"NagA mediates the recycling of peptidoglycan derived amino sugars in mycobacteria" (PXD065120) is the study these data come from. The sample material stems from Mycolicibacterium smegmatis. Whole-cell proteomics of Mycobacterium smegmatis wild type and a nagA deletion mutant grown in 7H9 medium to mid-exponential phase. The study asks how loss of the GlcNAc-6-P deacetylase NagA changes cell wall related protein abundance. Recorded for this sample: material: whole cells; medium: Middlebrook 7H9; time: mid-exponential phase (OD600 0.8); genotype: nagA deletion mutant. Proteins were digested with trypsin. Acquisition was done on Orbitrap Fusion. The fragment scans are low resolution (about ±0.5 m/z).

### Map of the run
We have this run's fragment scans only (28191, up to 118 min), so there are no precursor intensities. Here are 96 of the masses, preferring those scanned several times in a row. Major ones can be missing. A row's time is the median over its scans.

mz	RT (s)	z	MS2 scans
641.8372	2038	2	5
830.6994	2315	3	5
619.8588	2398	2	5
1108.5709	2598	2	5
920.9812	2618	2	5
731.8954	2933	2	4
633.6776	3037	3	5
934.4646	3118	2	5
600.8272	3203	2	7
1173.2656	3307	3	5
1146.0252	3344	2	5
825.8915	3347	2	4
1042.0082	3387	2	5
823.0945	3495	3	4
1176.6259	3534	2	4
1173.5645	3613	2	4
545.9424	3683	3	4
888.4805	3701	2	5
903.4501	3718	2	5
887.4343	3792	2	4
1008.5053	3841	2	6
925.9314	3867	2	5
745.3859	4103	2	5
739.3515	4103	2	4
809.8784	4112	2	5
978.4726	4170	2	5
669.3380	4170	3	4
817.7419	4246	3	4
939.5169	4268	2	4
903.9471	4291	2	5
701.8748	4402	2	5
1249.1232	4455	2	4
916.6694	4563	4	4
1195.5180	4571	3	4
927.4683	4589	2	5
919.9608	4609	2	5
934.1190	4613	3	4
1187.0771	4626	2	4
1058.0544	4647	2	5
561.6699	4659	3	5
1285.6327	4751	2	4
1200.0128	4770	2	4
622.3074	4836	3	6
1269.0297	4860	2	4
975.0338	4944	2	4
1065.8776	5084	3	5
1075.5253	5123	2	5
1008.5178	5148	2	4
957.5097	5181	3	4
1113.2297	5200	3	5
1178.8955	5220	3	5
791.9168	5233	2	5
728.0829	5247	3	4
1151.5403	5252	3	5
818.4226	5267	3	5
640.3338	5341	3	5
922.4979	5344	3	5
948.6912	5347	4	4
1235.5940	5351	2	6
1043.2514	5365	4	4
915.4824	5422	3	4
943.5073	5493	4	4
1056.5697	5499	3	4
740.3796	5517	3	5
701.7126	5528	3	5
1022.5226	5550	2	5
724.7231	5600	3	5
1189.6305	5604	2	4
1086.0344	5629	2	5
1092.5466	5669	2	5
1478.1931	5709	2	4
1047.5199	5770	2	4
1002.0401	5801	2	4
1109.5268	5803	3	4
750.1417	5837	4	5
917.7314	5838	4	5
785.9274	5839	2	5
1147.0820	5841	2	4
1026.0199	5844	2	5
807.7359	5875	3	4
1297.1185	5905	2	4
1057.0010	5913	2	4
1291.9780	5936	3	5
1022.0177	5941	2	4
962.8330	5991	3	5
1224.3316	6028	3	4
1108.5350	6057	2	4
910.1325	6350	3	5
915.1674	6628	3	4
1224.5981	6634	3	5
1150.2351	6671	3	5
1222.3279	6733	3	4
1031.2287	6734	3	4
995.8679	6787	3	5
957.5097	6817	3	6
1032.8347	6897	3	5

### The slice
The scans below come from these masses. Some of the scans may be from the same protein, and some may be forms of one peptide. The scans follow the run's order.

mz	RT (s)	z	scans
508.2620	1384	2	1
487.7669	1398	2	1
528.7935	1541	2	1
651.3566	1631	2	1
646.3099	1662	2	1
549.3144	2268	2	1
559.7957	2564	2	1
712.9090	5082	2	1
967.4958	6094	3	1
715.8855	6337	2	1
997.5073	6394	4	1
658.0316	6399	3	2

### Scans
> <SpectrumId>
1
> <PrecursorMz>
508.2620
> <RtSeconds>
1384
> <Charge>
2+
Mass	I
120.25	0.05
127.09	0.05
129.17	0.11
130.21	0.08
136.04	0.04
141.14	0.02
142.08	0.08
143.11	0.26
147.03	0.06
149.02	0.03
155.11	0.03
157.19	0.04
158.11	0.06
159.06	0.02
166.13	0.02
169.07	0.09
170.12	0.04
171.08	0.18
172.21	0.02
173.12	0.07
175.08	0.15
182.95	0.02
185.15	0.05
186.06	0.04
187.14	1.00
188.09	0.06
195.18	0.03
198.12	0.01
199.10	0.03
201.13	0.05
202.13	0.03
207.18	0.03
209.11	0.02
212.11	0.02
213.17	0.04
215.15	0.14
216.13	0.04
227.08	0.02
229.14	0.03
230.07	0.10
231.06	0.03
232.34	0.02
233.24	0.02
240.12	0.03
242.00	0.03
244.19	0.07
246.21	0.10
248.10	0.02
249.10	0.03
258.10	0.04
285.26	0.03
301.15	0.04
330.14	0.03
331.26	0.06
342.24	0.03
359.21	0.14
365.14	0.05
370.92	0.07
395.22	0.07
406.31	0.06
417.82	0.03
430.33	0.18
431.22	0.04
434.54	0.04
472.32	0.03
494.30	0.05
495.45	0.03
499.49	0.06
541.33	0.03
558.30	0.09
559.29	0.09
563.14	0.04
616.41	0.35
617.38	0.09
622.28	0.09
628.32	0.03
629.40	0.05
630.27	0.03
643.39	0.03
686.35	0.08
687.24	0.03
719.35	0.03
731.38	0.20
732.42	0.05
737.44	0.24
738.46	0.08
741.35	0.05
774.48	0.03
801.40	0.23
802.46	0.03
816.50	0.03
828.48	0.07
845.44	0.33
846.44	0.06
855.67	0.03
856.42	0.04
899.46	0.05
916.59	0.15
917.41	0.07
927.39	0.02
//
Peak labels:
  175.08 y1 +R
  246.21 y2 +A
  359.21 y3 +L
  430.33 y4 +A
  559.29 y5 +E
  616.41 y6 +G
  731.38 y7 +D
  845.44 y8 +N
  916.59 y9 +A
  171.08 b2 +VA
  285.26 b3 +N
  158.11 y1-17
  229.14 y2-17
  342.24 y3-17
  541.33 y5-18
  899.46 y9-17
  143.11 a2
  558.30 a6
  431.22 y4 13C
  617.38 y6 13C
  732.42 y7 13C
  846.44 y8 13C
  917.41 y9 13C
Sequences that fit:
#1 VANDGEALAR [99%]
From: Probable cell division protein WhiA (whiA, A0QWV9)

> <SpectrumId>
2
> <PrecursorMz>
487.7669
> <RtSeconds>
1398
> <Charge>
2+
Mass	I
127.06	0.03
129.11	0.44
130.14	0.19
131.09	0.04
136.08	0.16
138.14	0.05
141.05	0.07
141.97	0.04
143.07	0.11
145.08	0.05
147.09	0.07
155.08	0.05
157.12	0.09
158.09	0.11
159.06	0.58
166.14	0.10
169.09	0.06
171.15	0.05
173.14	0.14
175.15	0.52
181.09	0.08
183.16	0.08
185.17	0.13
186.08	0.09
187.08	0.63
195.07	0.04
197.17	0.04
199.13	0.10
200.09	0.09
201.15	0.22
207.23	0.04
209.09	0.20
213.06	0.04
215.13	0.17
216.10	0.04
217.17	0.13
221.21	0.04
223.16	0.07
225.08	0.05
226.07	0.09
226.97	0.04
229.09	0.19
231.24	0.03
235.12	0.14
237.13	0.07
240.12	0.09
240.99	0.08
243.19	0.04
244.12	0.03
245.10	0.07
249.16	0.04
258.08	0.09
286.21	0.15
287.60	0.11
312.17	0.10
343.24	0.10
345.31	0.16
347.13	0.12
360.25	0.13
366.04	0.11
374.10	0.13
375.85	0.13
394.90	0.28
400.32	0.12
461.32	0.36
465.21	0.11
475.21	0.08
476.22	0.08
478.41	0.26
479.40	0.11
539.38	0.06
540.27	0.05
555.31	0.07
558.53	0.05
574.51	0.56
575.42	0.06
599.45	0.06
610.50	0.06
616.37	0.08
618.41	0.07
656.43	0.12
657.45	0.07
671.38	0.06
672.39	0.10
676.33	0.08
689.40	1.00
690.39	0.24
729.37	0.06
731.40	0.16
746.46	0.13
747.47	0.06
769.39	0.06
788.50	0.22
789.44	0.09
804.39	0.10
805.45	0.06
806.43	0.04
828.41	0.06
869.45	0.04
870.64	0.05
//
Peak labels:
  175.15 y1 +R
  360.25 y3 +GK
  461.32 y4 +T
  574.51 y5 +L
  689.40 y6 +D
  345.31 y6(2+)
  788.50 y7 +V
  394.90 y7(2+)
  187.08 b2 +DA
  286.21 b3 +V
  672.39 b7
  157.12 y1-18
  158.09 y1-17
  343.24 y3-17
  671.38 y6-18
  169.09 b2-18
  159.06 a2
  258.08 a3
  575.42 y5 13C
  690.39 y6 13C
  789.44 y7 13C
Sequences that fit:
#1 DAVDLTGKR [99%]
From: Short-chain dehydrogenase/reductase SDR (MSMEI_1041, I7G2Y6)

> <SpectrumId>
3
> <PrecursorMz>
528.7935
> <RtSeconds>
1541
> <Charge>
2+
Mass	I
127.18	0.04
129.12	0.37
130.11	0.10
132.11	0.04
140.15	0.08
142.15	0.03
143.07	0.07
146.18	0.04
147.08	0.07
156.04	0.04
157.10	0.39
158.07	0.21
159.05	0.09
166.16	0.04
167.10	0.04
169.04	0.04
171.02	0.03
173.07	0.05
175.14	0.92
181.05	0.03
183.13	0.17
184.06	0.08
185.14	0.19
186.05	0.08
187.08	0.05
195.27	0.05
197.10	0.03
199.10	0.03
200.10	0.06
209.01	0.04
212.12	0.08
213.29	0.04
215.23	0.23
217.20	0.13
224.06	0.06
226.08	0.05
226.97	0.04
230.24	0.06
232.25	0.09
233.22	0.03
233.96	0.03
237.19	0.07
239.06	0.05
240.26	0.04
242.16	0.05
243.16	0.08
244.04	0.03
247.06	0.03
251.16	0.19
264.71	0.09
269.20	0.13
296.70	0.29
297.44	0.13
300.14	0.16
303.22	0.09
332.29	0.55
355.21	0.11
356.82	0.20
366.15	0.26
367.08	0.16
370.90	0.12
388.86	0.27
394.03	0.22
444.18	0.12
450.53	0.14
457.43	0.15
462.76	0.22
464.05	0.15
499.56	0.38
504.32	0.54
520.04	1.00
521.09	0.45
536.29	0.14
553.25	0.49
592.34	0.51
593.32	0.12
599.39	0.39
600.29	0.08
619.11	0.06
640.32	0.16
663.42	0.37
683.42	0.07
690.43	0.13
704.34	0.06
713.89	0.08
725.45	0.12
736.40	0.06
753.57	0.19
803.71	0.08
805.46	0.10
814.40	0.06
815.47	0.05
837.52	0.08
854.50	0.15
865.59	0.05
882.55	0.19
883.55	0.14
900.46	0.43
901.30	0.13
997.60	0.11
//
Peak labels:
  175.14 y1 +R
  504.32 y4 +SLE
  690.43 y6 +AD
  900.46 y8 +PL
  553.25 b5
  640.32 b6 +S
  753.57 b7 +L
  882.55 b8 +E
  157.10 y1-18
  237.19 b2-17
  536.29 b5-17
  736.40 b7-17
  129.12 a1
  725.45 a7
  854.50 a8
  520.04 precursor-18(2+)
  901.30 y8 13C
Sequences that fit:
#1 RPLADSLER [99%]
From: Short-chain dehydrogenase/reductase SDR (MSMEI_1041, I7G2Y6)

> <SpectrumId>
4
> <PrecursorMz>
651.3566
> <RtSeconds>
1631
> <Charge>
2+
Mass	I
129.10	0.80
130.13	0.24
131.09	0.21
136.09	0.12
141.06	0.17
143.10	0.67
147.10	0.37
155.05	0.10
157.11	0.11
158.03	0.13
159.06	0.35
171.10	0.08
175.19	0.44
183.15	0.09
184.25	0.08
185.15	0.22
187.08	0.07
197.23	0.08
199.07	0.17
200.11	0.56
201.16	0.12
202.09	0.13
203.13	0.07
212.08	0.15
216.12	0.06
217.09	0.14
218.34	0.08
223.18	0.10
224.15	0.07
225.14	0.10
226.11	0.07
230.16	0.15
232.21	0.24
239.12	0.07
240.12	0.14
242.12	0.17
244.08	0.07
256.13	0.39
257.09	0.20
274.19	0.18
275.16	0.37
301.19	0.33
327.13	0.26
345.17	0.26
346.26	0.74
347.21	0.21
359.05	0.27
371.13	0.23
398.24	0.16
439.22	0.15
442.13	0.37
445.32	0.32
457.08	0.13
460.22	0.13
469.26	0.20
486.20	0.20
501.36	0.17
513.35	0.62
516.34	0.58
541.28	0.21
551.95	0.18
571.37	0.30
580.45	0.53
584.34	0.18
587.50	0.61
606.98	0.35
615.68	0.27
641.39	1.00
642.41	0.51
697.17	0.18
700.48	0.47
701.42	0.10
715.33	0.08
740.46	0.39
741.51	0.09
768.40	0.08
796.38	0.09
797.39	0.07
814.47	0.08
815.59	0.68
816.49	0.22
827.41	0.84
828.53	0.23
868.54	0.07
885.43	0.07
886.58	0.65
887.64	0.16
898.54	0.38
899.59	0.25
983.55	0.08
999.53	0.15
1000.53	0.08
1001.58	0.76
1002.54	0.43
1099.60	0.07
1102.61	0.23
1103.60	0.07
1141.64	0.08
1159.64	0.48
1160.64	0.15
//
Peak labels:
  147.10 y1 +K
  275.16 y2 +K
  346.26 y3 +A
  445.32 y4 +V
  516.34 y5 +A
  587.50 y6 +A
  700.48 y7 +L
  815.59 y8 +D
  886.58 y9 +A
  1001.58 y10 +D
  501.36 y10(2+)
  1102.61 y11 +T
  551.95 y11(2+)
  1159.64 y12 +G
  580.45 y12(2+)
  143.10 b2 +AA
  200.11 b3 +G
  301.19 b4 +T
  715.33 b8
  129.10 y1-18
  868.54 y9-18
  983.55 y10-18
  1141.64 y12-18
  398.24 b5-18
  469.26 b6-18
  768.40 b9-18
  999.53 a12
  701.42 y7 13C
  816.49 y8 13C
  887.64 y9 13C
  1002.54 y10 13C
  1103.60 y11 13C
  1160.64 y12 13C
Sequences that fit:
#1 AAGTDADLAAVAKK [99%]
From: Methylmalonyl-CoA mutase small subunit (mutA, A0QX35)

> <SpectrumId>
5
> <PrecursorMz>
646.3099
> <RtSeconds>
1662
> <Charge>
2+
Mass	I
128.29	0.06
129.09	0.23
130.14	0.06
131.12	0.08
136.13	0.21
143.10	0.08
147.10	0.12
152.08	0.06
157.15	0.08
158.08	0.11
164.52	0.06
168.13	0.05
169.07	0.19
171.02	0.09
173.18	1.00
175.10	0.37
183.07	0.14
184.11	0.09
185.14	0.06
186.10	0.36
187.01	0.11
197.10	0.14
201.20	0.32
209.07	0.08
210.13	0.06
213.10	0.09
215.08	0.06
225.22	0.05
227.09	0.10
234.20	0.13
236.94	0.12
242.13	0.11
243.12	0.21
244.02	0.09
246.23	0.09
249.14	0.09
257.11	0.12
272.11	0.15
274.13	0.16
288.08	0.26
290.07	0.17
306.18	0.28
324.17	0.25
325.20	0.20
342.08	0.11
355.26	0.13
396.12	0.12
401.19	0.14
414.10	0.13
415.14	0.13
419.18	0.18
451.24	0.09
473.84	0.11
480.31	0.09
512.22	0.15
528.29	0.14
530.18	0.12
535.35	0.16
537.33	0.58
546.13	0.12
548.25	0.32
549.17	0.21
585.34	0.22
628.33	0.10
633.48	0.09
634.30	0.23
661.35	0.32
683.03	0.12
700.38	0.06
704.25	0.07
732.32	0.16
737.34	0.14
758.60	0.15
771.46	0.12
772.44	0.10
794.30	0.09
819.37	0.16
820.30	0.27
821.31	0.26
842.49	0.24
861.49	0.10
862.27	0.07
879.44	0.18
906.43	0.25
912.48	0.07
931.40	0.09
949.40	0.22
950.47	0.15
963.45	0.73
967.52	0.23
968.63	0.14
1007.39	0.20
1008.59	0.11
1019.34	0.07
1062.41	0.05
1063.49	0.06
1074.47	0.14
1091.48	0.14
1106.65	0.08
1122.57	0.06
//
Peak labels:
  175.10 y1 +R
  290.07 y2 +D
  419.18 y3 +E
  548.25 y4 +E
  661.35 y5 +I
  732.32 y6 +A
  819.37 y7 +S
  906.43 y8 +S
  963.45 y9 +G
  1091.48 y10 +Q
  201.20 b2 +SL
  157.15 y1-18
  158.08 y1-17
  272.11 y2-18
  1074.47 y10-17
  537.33 y10-18(2+)
  183.07 b2-18
  173.18 a2
  401.19 y3-18 or y7-18(2+)
Sequences that fit:
#1 SLQGSSAIEEDR [99%]
From: Methylmalonyl-CoA mutase small subunit (mutA, A0QX35)

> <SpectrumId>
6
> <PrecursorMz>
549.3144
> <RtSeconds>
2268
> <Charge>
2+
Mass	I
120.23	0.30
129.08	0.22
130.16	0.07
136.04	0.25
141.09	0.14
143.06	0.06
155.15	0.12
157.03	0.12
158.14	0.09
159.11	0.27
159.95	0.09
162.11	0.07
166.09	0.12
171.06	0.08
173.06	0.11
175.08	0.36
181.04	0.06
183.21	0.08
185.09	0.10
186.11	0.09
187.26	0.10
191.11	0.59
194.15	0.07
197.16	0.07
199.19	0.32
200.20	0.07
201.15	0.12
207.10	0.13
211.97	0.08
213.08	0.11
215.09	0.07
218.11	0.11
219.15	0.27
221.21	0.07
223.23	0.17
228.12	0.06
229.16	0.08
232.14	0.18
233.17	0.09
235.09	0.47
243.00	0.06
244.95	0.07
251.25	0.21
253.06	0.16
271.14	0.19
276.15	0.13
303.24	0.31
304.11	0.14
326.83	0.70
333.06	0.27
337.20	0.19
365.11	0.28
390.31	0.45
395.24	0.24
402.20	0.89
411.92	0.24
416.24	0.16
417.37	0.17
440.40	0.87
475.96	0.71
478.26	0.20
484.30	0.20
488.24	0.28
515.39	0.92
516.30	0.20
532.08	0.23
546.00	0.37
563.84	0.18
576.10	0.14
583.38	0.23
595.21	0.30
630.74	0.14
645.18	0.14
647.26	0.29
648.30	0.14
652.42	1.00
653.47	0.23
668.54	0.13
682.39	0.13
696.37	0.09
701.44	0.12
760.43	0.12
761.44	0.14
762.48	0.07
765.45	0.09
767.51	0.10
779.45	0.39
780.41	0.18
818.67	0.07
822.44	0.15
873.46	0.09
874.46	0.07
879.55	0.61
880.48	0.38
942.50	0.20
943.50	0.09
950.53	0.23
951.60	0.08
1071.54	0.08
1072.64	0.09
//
Peak labels:
  175.08 y1 +R
  232.14 y2 +G
  303.24 y3 +A
  402.20 y4 +V
  515.39 y5 +I
  652.42 y6 +H
  326.83 y6(2+)
  765.45 y7 +L
  822.44 y8 +G
  411.92 y8(2+)
  879.55 y9 +G
  440.40 y9(2+)
  950.53 y10 +A
  475.96 y10(2+)
  219.15 b2 +FA
  276.15 b3 +G
  333.06 b4 +G
  583.38 b6 +LH
  696.37 b7 +I
  215.09 y2-17
  201.15 b2-18
  191.11 a2
  516.30 y5 13C
  653.47 y6 13C
  880.48 y9 13C
  951.60 y10 13C
Sequences that fit:
#1 FAGGLHIVAGR [99%]
From: Probable cell division protein WhiA (whiA, A0QWV9)

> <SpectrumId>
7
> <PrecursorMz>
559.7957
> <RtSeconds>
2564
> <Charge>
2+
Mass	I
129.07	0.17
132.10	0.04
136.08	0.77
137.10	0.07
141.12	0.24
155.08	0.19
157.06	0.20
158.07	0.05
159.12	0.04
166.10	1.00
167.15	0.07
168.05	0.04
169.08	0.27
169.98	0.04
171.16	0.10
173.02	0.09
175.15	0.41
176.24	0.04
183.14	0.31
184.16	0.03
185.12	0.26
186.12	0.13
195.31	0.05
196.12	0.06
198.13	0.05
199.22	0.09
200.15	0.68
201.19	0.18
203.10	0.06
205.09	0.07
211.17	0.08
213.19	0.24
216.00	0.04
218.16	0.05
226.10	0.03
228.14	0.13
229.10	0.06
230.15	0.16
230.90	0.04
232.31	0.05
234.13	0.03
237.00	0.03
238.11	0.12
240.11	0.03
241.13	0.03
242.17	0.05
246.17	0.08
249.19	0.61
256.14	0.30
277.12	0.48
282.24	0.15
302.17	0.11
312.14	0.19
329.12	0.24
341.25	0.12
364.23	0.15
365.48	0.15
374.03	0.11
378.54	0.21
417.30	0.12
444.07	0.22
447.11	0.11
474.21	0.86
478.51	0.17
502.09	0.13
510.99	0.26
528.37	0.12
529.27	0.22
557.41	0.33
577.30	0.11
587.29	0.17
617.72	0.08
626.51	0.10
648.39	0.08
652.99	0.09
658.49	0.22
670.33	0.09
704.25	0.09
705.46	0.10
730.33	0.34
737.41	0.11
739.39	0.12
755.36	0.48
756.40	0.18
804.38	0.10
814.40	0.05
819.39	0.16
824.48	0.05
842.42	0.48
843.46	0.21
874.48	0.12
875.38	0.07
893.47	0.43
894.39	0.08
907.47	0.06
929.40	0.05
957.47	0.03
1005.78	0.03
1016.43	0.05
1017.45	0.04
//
Peak labels:
  175.15 y1 +R
  474.21 y4 +PSD
  587.29 y5 +I
  658.49 y6 +A
  755.36 y7 +P
  842.42 y8 +S
  277.12 b2 +YL
  364.23 b3 +S
  157.06 y1-18
  737.41 y7-18
  824.48 y8-18
  249.19 a2
  756.40 y7 13C
  843.46 y8 13C
Sequences that fit:
#1 YLSPAIPSDR [99%]
From: nitric oxide dioxygenase (MSMEI_0702, I7FWV3)

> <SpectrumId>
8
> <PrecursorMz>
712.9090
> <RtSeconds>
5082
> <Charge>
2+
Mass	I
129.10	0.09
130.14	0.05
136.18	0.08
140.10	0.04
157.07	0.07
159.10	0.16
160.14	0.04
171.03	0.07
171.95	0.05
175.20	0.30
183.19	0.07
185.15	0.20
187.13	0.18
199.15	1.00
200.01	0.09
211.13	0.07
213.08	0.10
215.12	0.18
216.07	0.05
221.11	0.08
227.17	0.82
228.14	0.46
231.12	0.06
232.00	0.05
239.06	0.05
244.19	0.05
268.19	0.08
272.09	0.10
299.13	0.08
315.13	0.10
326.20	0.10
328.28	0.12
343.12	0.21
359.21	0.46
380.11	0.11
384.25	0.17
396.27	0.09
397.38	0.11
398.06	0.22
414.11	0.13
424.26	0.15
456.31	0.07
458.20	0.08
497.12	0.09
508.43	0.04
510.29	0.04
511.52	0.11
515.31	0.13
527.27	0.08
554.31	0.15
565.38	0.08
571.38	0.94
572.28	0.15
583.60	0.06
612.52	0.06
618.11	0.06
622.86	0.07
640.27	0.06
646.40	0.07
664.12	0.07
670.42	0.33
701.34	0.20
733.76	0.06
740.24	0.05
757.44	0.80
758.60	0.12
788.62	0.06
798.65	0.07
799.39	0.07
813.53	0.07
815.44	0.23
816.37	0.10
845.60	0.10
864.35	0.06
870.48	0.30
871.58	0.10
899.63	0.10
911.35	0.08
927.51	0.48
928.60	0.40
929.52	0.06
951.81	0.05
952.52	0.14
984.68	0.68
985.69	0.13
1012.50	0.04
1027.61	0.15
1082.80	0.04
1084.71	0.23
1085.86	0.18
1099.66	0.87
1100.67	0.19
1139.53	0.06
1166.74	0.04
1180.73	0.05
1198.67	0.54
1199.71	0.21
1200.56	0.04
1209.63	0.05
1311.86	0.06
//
Peak labels:
  175.20 y1 +R
  359.21 y3 +AL
  571.38 y5 +PD
  670.42 y6 +V
  757.44 y7 +S
  870.48 y8 +L
  927.51 y9 +G
  984.68 y10 +G
  1099.66 y11 +D
  1198.67 y12 +V
  1311.86 y13 +L
  227.17 b2 +IL
  326.20 b3 +V
  157.07 y1-18
  456.31 y4-18
  554.31 y5-17
  1180.73 y12-18
  199.15 a2
  527.27 a6
  572.28 y5 13C
  758.60 y7 13C
  871.58 y8 13C
  985.69 y10 13C
  1100.67 y11 13C
  1199.71 y12 13C
Sequences that fit:
#1 ILVDGGLSVPDALR [99%]
From: Methylmalonyl-CoA mutase small subunit (mutA, A0QX35)

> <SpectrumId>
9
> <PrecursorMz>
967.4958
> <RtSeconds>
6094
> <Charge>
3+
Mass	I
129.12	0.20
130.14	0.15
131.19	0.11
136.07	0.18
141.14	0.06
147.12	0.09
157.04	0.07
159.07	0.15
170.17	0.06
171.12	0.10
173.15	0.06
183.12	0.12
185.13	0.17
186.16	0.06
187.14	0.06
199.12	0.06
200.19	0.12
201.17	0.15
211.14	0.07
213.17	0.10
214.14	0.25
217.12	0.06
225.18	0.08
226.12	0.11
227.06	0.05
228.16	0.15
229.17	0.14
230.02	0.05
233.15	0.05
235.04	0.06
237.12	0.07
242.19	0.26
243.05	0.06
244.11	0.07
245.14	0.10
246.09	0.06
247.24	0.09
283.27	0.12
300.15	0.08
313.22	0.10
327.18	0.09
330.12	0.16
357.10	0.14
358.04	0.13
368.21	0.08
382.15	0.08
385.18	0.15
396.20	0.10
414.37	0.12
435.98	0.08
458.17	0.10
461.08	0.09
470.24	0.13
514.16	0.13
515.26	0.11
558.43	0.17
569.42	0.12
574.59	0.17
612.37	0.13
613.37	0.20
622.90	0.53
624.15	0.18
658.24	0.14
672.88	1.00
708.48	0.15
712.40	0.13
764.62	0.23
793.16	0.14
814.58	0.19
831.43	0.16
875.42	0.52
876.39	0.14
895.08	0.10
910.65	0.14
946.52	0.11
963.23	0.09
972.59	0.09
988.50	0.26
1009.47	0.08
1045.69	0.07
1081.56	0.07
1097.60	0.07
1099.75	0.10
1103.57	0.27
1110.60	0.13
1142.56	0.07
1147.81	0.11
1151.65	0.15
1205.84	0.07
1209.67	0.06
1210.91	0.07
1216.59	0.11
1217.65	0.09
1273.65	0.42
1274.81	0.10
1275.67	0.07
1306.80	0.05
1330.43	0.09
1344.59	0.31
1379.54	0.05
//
Peak labels:
  458.17 y3 +WPR
  910.65 y7
  1009.47 y8 +V
  1110.60 y9 +T
  1209.67 y10 +V
  1151.65 y19(2+)
  1216.59 y20(2+) +E
  1273.65 y21(2+) +D
  1330.43 y22(2+) +L
  242.19 b2 +LQ
  470.24 b4 +LD
  946.52 b16(2+)
  157.04 y1-18
  1142.56 y19-18(2+)
  225.18 b2-17
  214.14 a2
  327.18 a3
  136.07 imm. Y
  159.07 imm. W
Sequences that fit:
#1 LQLDEPLFYHSGQYVTVQVPQWPR [90%]
From: nitric oxide dioxygenase (MSMEI_0702, I7FWV3)

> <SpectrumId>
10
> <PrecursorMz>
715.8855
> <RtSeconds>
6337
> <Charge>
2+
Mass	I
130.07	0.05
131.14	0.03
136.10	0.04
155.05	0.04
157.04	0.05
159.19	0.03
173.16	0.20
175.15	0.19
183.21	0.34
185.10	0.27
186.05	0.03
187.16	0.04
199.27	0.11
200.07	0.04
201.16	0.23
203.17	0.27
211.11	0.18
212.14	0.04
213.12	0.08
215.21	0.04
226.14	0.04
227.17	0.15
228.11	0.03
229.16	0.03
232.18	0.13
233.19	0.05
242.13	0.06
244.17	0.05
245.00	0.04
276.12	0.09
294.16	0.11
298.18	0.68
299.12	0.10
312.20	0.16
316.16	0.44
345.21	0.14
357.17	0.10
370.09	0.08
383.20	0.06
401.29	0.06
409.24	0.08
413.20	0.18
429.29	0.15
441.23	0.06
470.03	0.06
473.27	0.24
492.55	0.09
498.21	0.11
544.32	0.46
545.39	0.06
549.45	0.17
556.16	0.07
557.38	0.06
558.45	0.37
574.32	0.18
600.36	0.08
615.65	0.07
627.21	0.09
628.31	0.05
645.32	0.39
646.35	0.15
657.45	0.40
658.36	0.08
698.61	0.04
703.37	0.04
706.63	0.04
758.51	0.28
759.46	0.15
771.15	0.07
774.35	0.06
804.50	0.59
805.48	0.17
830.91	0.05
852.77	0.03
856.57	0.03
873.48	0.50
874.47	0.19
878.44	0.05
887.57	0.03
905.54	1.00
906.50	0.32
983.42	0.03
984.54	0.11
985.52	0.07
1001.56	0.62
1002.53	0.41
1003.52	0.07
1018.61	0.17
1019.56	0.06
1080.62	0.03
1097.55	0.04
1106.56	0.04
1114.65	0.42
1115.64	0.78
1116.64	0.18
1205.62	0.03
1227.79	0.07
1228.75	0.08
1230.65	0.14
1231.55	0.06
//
Peak labels:
  175.15 y1 +R
  232.18 y2 +G
  345.21 y3 +L
  473.27 y4 +Q
  544.32 y5 +A
  657.45 y6 +L
  804.50 y7 +F
  905.54 y8 +T
  1018.61 y9 +I
  1115.64 y10 +P
  558.45 y10(2+)
  1230.65 y11 +D
  201.16 b2 +AE
  316.16 b3 +D
  413.20 b4 +P
  627.21 b6 +IT
  774.35 b7 +F
  157.04 y1-18
  215.21 y2-17
  1001.56 y9-17
  549.45 y10-18(2+)
  298.18 b3-18
  173.16 a2
  498.21 a5
  545.39 y5 13C
  658.36 y6 13C
  805.48 y7 13C
  906.50 y8 13C
  1002.53 y9-17 13C
  1019.56 y9 13C
  1116.64 y10 13C
  1231.55 y11 13C
Sequences that fit:
#1 AEDPITFLAQLGR [99%]
From: nitric oxide dioxygenase (MSMEI_0702, I7FWV3)

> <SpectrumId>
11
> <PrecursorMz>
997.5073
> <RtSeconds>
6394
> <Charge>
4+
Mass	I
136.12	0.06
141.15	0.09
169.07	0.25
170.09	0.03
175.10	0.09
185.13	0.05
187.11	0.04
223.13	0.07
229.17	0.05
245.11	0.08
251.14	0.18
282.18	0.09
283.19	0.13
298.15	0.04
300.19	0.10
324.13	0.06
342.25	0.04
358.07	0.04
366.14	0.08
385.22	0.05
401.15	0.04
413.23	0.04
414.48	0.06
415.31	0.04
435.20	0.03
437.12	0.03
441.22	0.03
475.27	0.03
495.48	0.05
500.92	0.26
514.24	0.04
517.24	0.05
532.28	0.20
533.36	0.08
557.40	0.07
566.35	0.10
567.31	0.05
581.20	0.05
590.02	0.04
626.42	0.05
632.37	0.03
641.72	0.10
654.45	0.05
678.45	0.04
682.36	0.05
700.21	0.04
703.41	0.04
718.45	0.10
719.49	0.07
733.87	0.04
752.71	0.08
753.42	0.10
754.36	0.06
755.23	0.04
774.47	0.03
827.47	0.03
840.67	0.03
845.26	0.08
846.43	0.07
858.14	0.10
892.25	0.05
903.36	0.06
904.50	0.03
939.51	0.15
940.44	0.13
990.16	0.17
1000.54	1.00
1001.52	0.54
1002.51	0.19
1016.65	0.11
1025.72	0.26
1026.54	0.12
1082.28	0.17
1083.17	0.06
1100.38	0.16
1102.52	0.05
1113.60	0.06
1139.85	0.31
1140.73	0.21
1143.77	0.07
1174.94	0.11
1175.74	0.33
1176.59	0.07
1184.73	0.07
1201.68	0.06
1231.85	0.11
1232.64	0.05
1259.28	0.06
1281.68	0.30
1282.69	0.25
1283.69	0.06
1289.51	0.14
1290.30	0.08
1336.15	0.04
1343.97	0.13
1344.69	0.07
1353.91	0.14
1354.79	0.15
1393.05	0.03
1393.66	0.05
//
Peak labels:
  175.10 y1 +R
  532.28 y4 +PFI
  718.45 y5 +W
  903.36 y7 +GQ
  1000.54 y8 +P
  500.92 y8(2+)
  1113.60 y9 +L
  1281.68 y11 +PA
  641.72 y11(2+)
  251.14 b2 +HL
  366.14 b3 +D
  581.20 b5 +SQ
  682.36 b6 +T
  845.26 b7 +Y
  858.14 b15(2+)
  939.51 b16(2+) +Y
  990.16 b17(2+) +T
  1025.72 b18(2+) +A
  1082.28 b19(2+) +L
  1139.85 b20(2+) +D
  1174.94 b21(2+) +A
  1231.85 b22(2+) +L
  1289.51 b23(2+) +D
  1353.91 b24(2+) +E
  1016.65 b18-18(2+)
  223.13 a2
  136.12 imm. Y
  533.36 y4 13C
  904.50 y7 13C
  1001.52 y8 13C
  1282.69 y11 13C
Sequences that fit:
#1 HLDSQTYEGFAVRPLYTALDALDEPALPGQWPFIR [99%]
From: Methylmalonyl-CoA mutase small subunit (mutA, A0QX35)

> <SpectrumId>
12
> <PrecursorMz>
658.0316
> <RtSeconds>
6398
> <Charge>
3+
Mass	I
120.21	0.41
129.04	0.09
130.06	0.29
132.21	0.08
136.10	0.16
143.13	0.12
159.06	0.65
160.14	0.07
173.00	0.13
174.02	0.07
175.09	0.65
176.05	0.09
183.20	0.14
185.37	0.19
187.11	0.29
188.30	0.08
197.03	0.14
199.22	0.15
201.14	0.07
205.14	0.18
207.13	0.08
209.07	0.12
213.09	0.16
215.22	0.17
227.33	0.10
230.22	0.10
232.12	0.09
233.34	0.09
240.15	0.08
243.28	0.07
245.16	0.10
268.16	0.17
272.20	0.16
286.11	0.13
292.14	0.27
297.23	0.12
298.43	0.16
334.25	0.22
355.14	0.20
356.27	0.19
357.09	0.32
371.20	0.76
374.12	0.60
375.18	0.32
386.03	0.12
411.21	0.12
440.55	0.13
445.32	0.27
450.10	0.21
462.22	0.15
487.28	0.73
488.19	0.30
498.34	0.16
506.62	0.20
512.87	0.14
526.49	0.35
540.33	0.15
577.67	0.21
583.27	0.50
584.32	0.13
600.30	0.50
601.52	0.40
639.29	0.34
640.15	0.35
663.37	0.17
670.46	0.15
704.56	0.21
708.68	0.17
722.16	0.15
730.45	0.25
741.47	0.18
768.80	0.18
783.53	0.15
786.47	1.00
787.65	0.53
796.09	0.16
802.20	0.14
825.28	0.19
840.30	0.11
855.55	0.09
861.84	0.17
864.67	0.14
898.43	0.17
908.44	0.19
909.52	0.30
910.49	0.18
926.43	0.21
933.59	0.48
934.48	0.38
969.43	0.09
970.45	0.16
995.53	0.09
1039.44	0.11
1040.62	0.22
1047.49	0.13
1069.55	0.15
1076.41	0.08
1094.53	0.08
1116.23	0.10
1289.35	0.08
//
Peak labels:
  175.09 y1 +R
  374.12 y3 +AQ
  487.28 y4 +I
  600.30 y5 +L
  786.47 y7 +GE
  933.59 y8 +F
  526.49 b5
  639.29 b6 +L
  371.20 b7(2+) +T
  926.43 b8 +W
  1039.44 b9 +L
  286.11 y2-17
  120.21 imm. F
  159.06 imm. W
  488.19 y4 13C
  787.65 y7 13C
Sequences that fit:
#1 VFAHALTWLFGELIAQR [99%]
From: nitric oxide dioxygenase (MSMEI_0702, I7FWV3)

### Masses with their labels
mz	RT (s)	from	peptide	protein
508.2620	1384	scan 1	VANDGEALAR	whiA
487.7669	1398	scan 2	DAVDLTGKR	Short-chain dehydrogenase/reductase SDR (I7G2Y6)
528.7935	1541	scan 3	RPLADSLER	Short-chain dehydrogenase/reductase SDR (I7G2Y6)
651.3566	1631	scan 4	AAGTDADLAAVAKK	mutA
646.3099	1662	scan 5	SLQGSSAIEEDR	mutA
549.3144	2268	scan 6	FAGGLHIVAGR	whiA
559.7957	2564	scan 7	YLSPAIPSDR	nitric oxide dioxygenase (I7FWV3)
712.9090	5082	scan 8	ILVDGGLSVPDALR	mutA
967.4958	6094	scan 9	LQLDEPLFYHSGQYVTVQVPQWPR	nitric oxide dioxygenase (I7FWV3)
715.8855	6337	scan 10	AEDPITFLAQLGR	nitric oxide dioxygenase (I7FWV3)
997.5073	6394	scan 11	HLDSQTYEGFAVRPLYTALDALDEPALPGQWPFIR	mutA
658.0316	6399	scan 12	VFAHALTWLFGELIAQR	nitric oxide dioxygenase (I7FWV3)

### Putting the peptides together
- Scans 1 and 6: 2 peptides of Probable cell division protein WhiA (whiA, A0QWV9). These scans cover residues 32-42 and 90-99 of its 327 residues.
- Scans 2 and 3: 2 peptides of Short-chain dehydrogenase/reductase SDR (MSMEI_1041, I7G2Y6). These scans cover residues 34-42 and 131-139 of its 304 residues.
- Scans 4, 5, 8 and 11: 4 peptides of Methylmalonyl-CoA mutase small subunit (mutA, A0QX35). These scans cover residues 2-13, 42-76, 201-214 and 256-269 of its 623 residues.
- Scans 7, 9, 10 and 12: 4 peptides of nitric oxide dioxygenase (MSMEI_0702, I7FWV3). These scans cover residues 54-83, 165-188 and 192-201 of its 389 residues.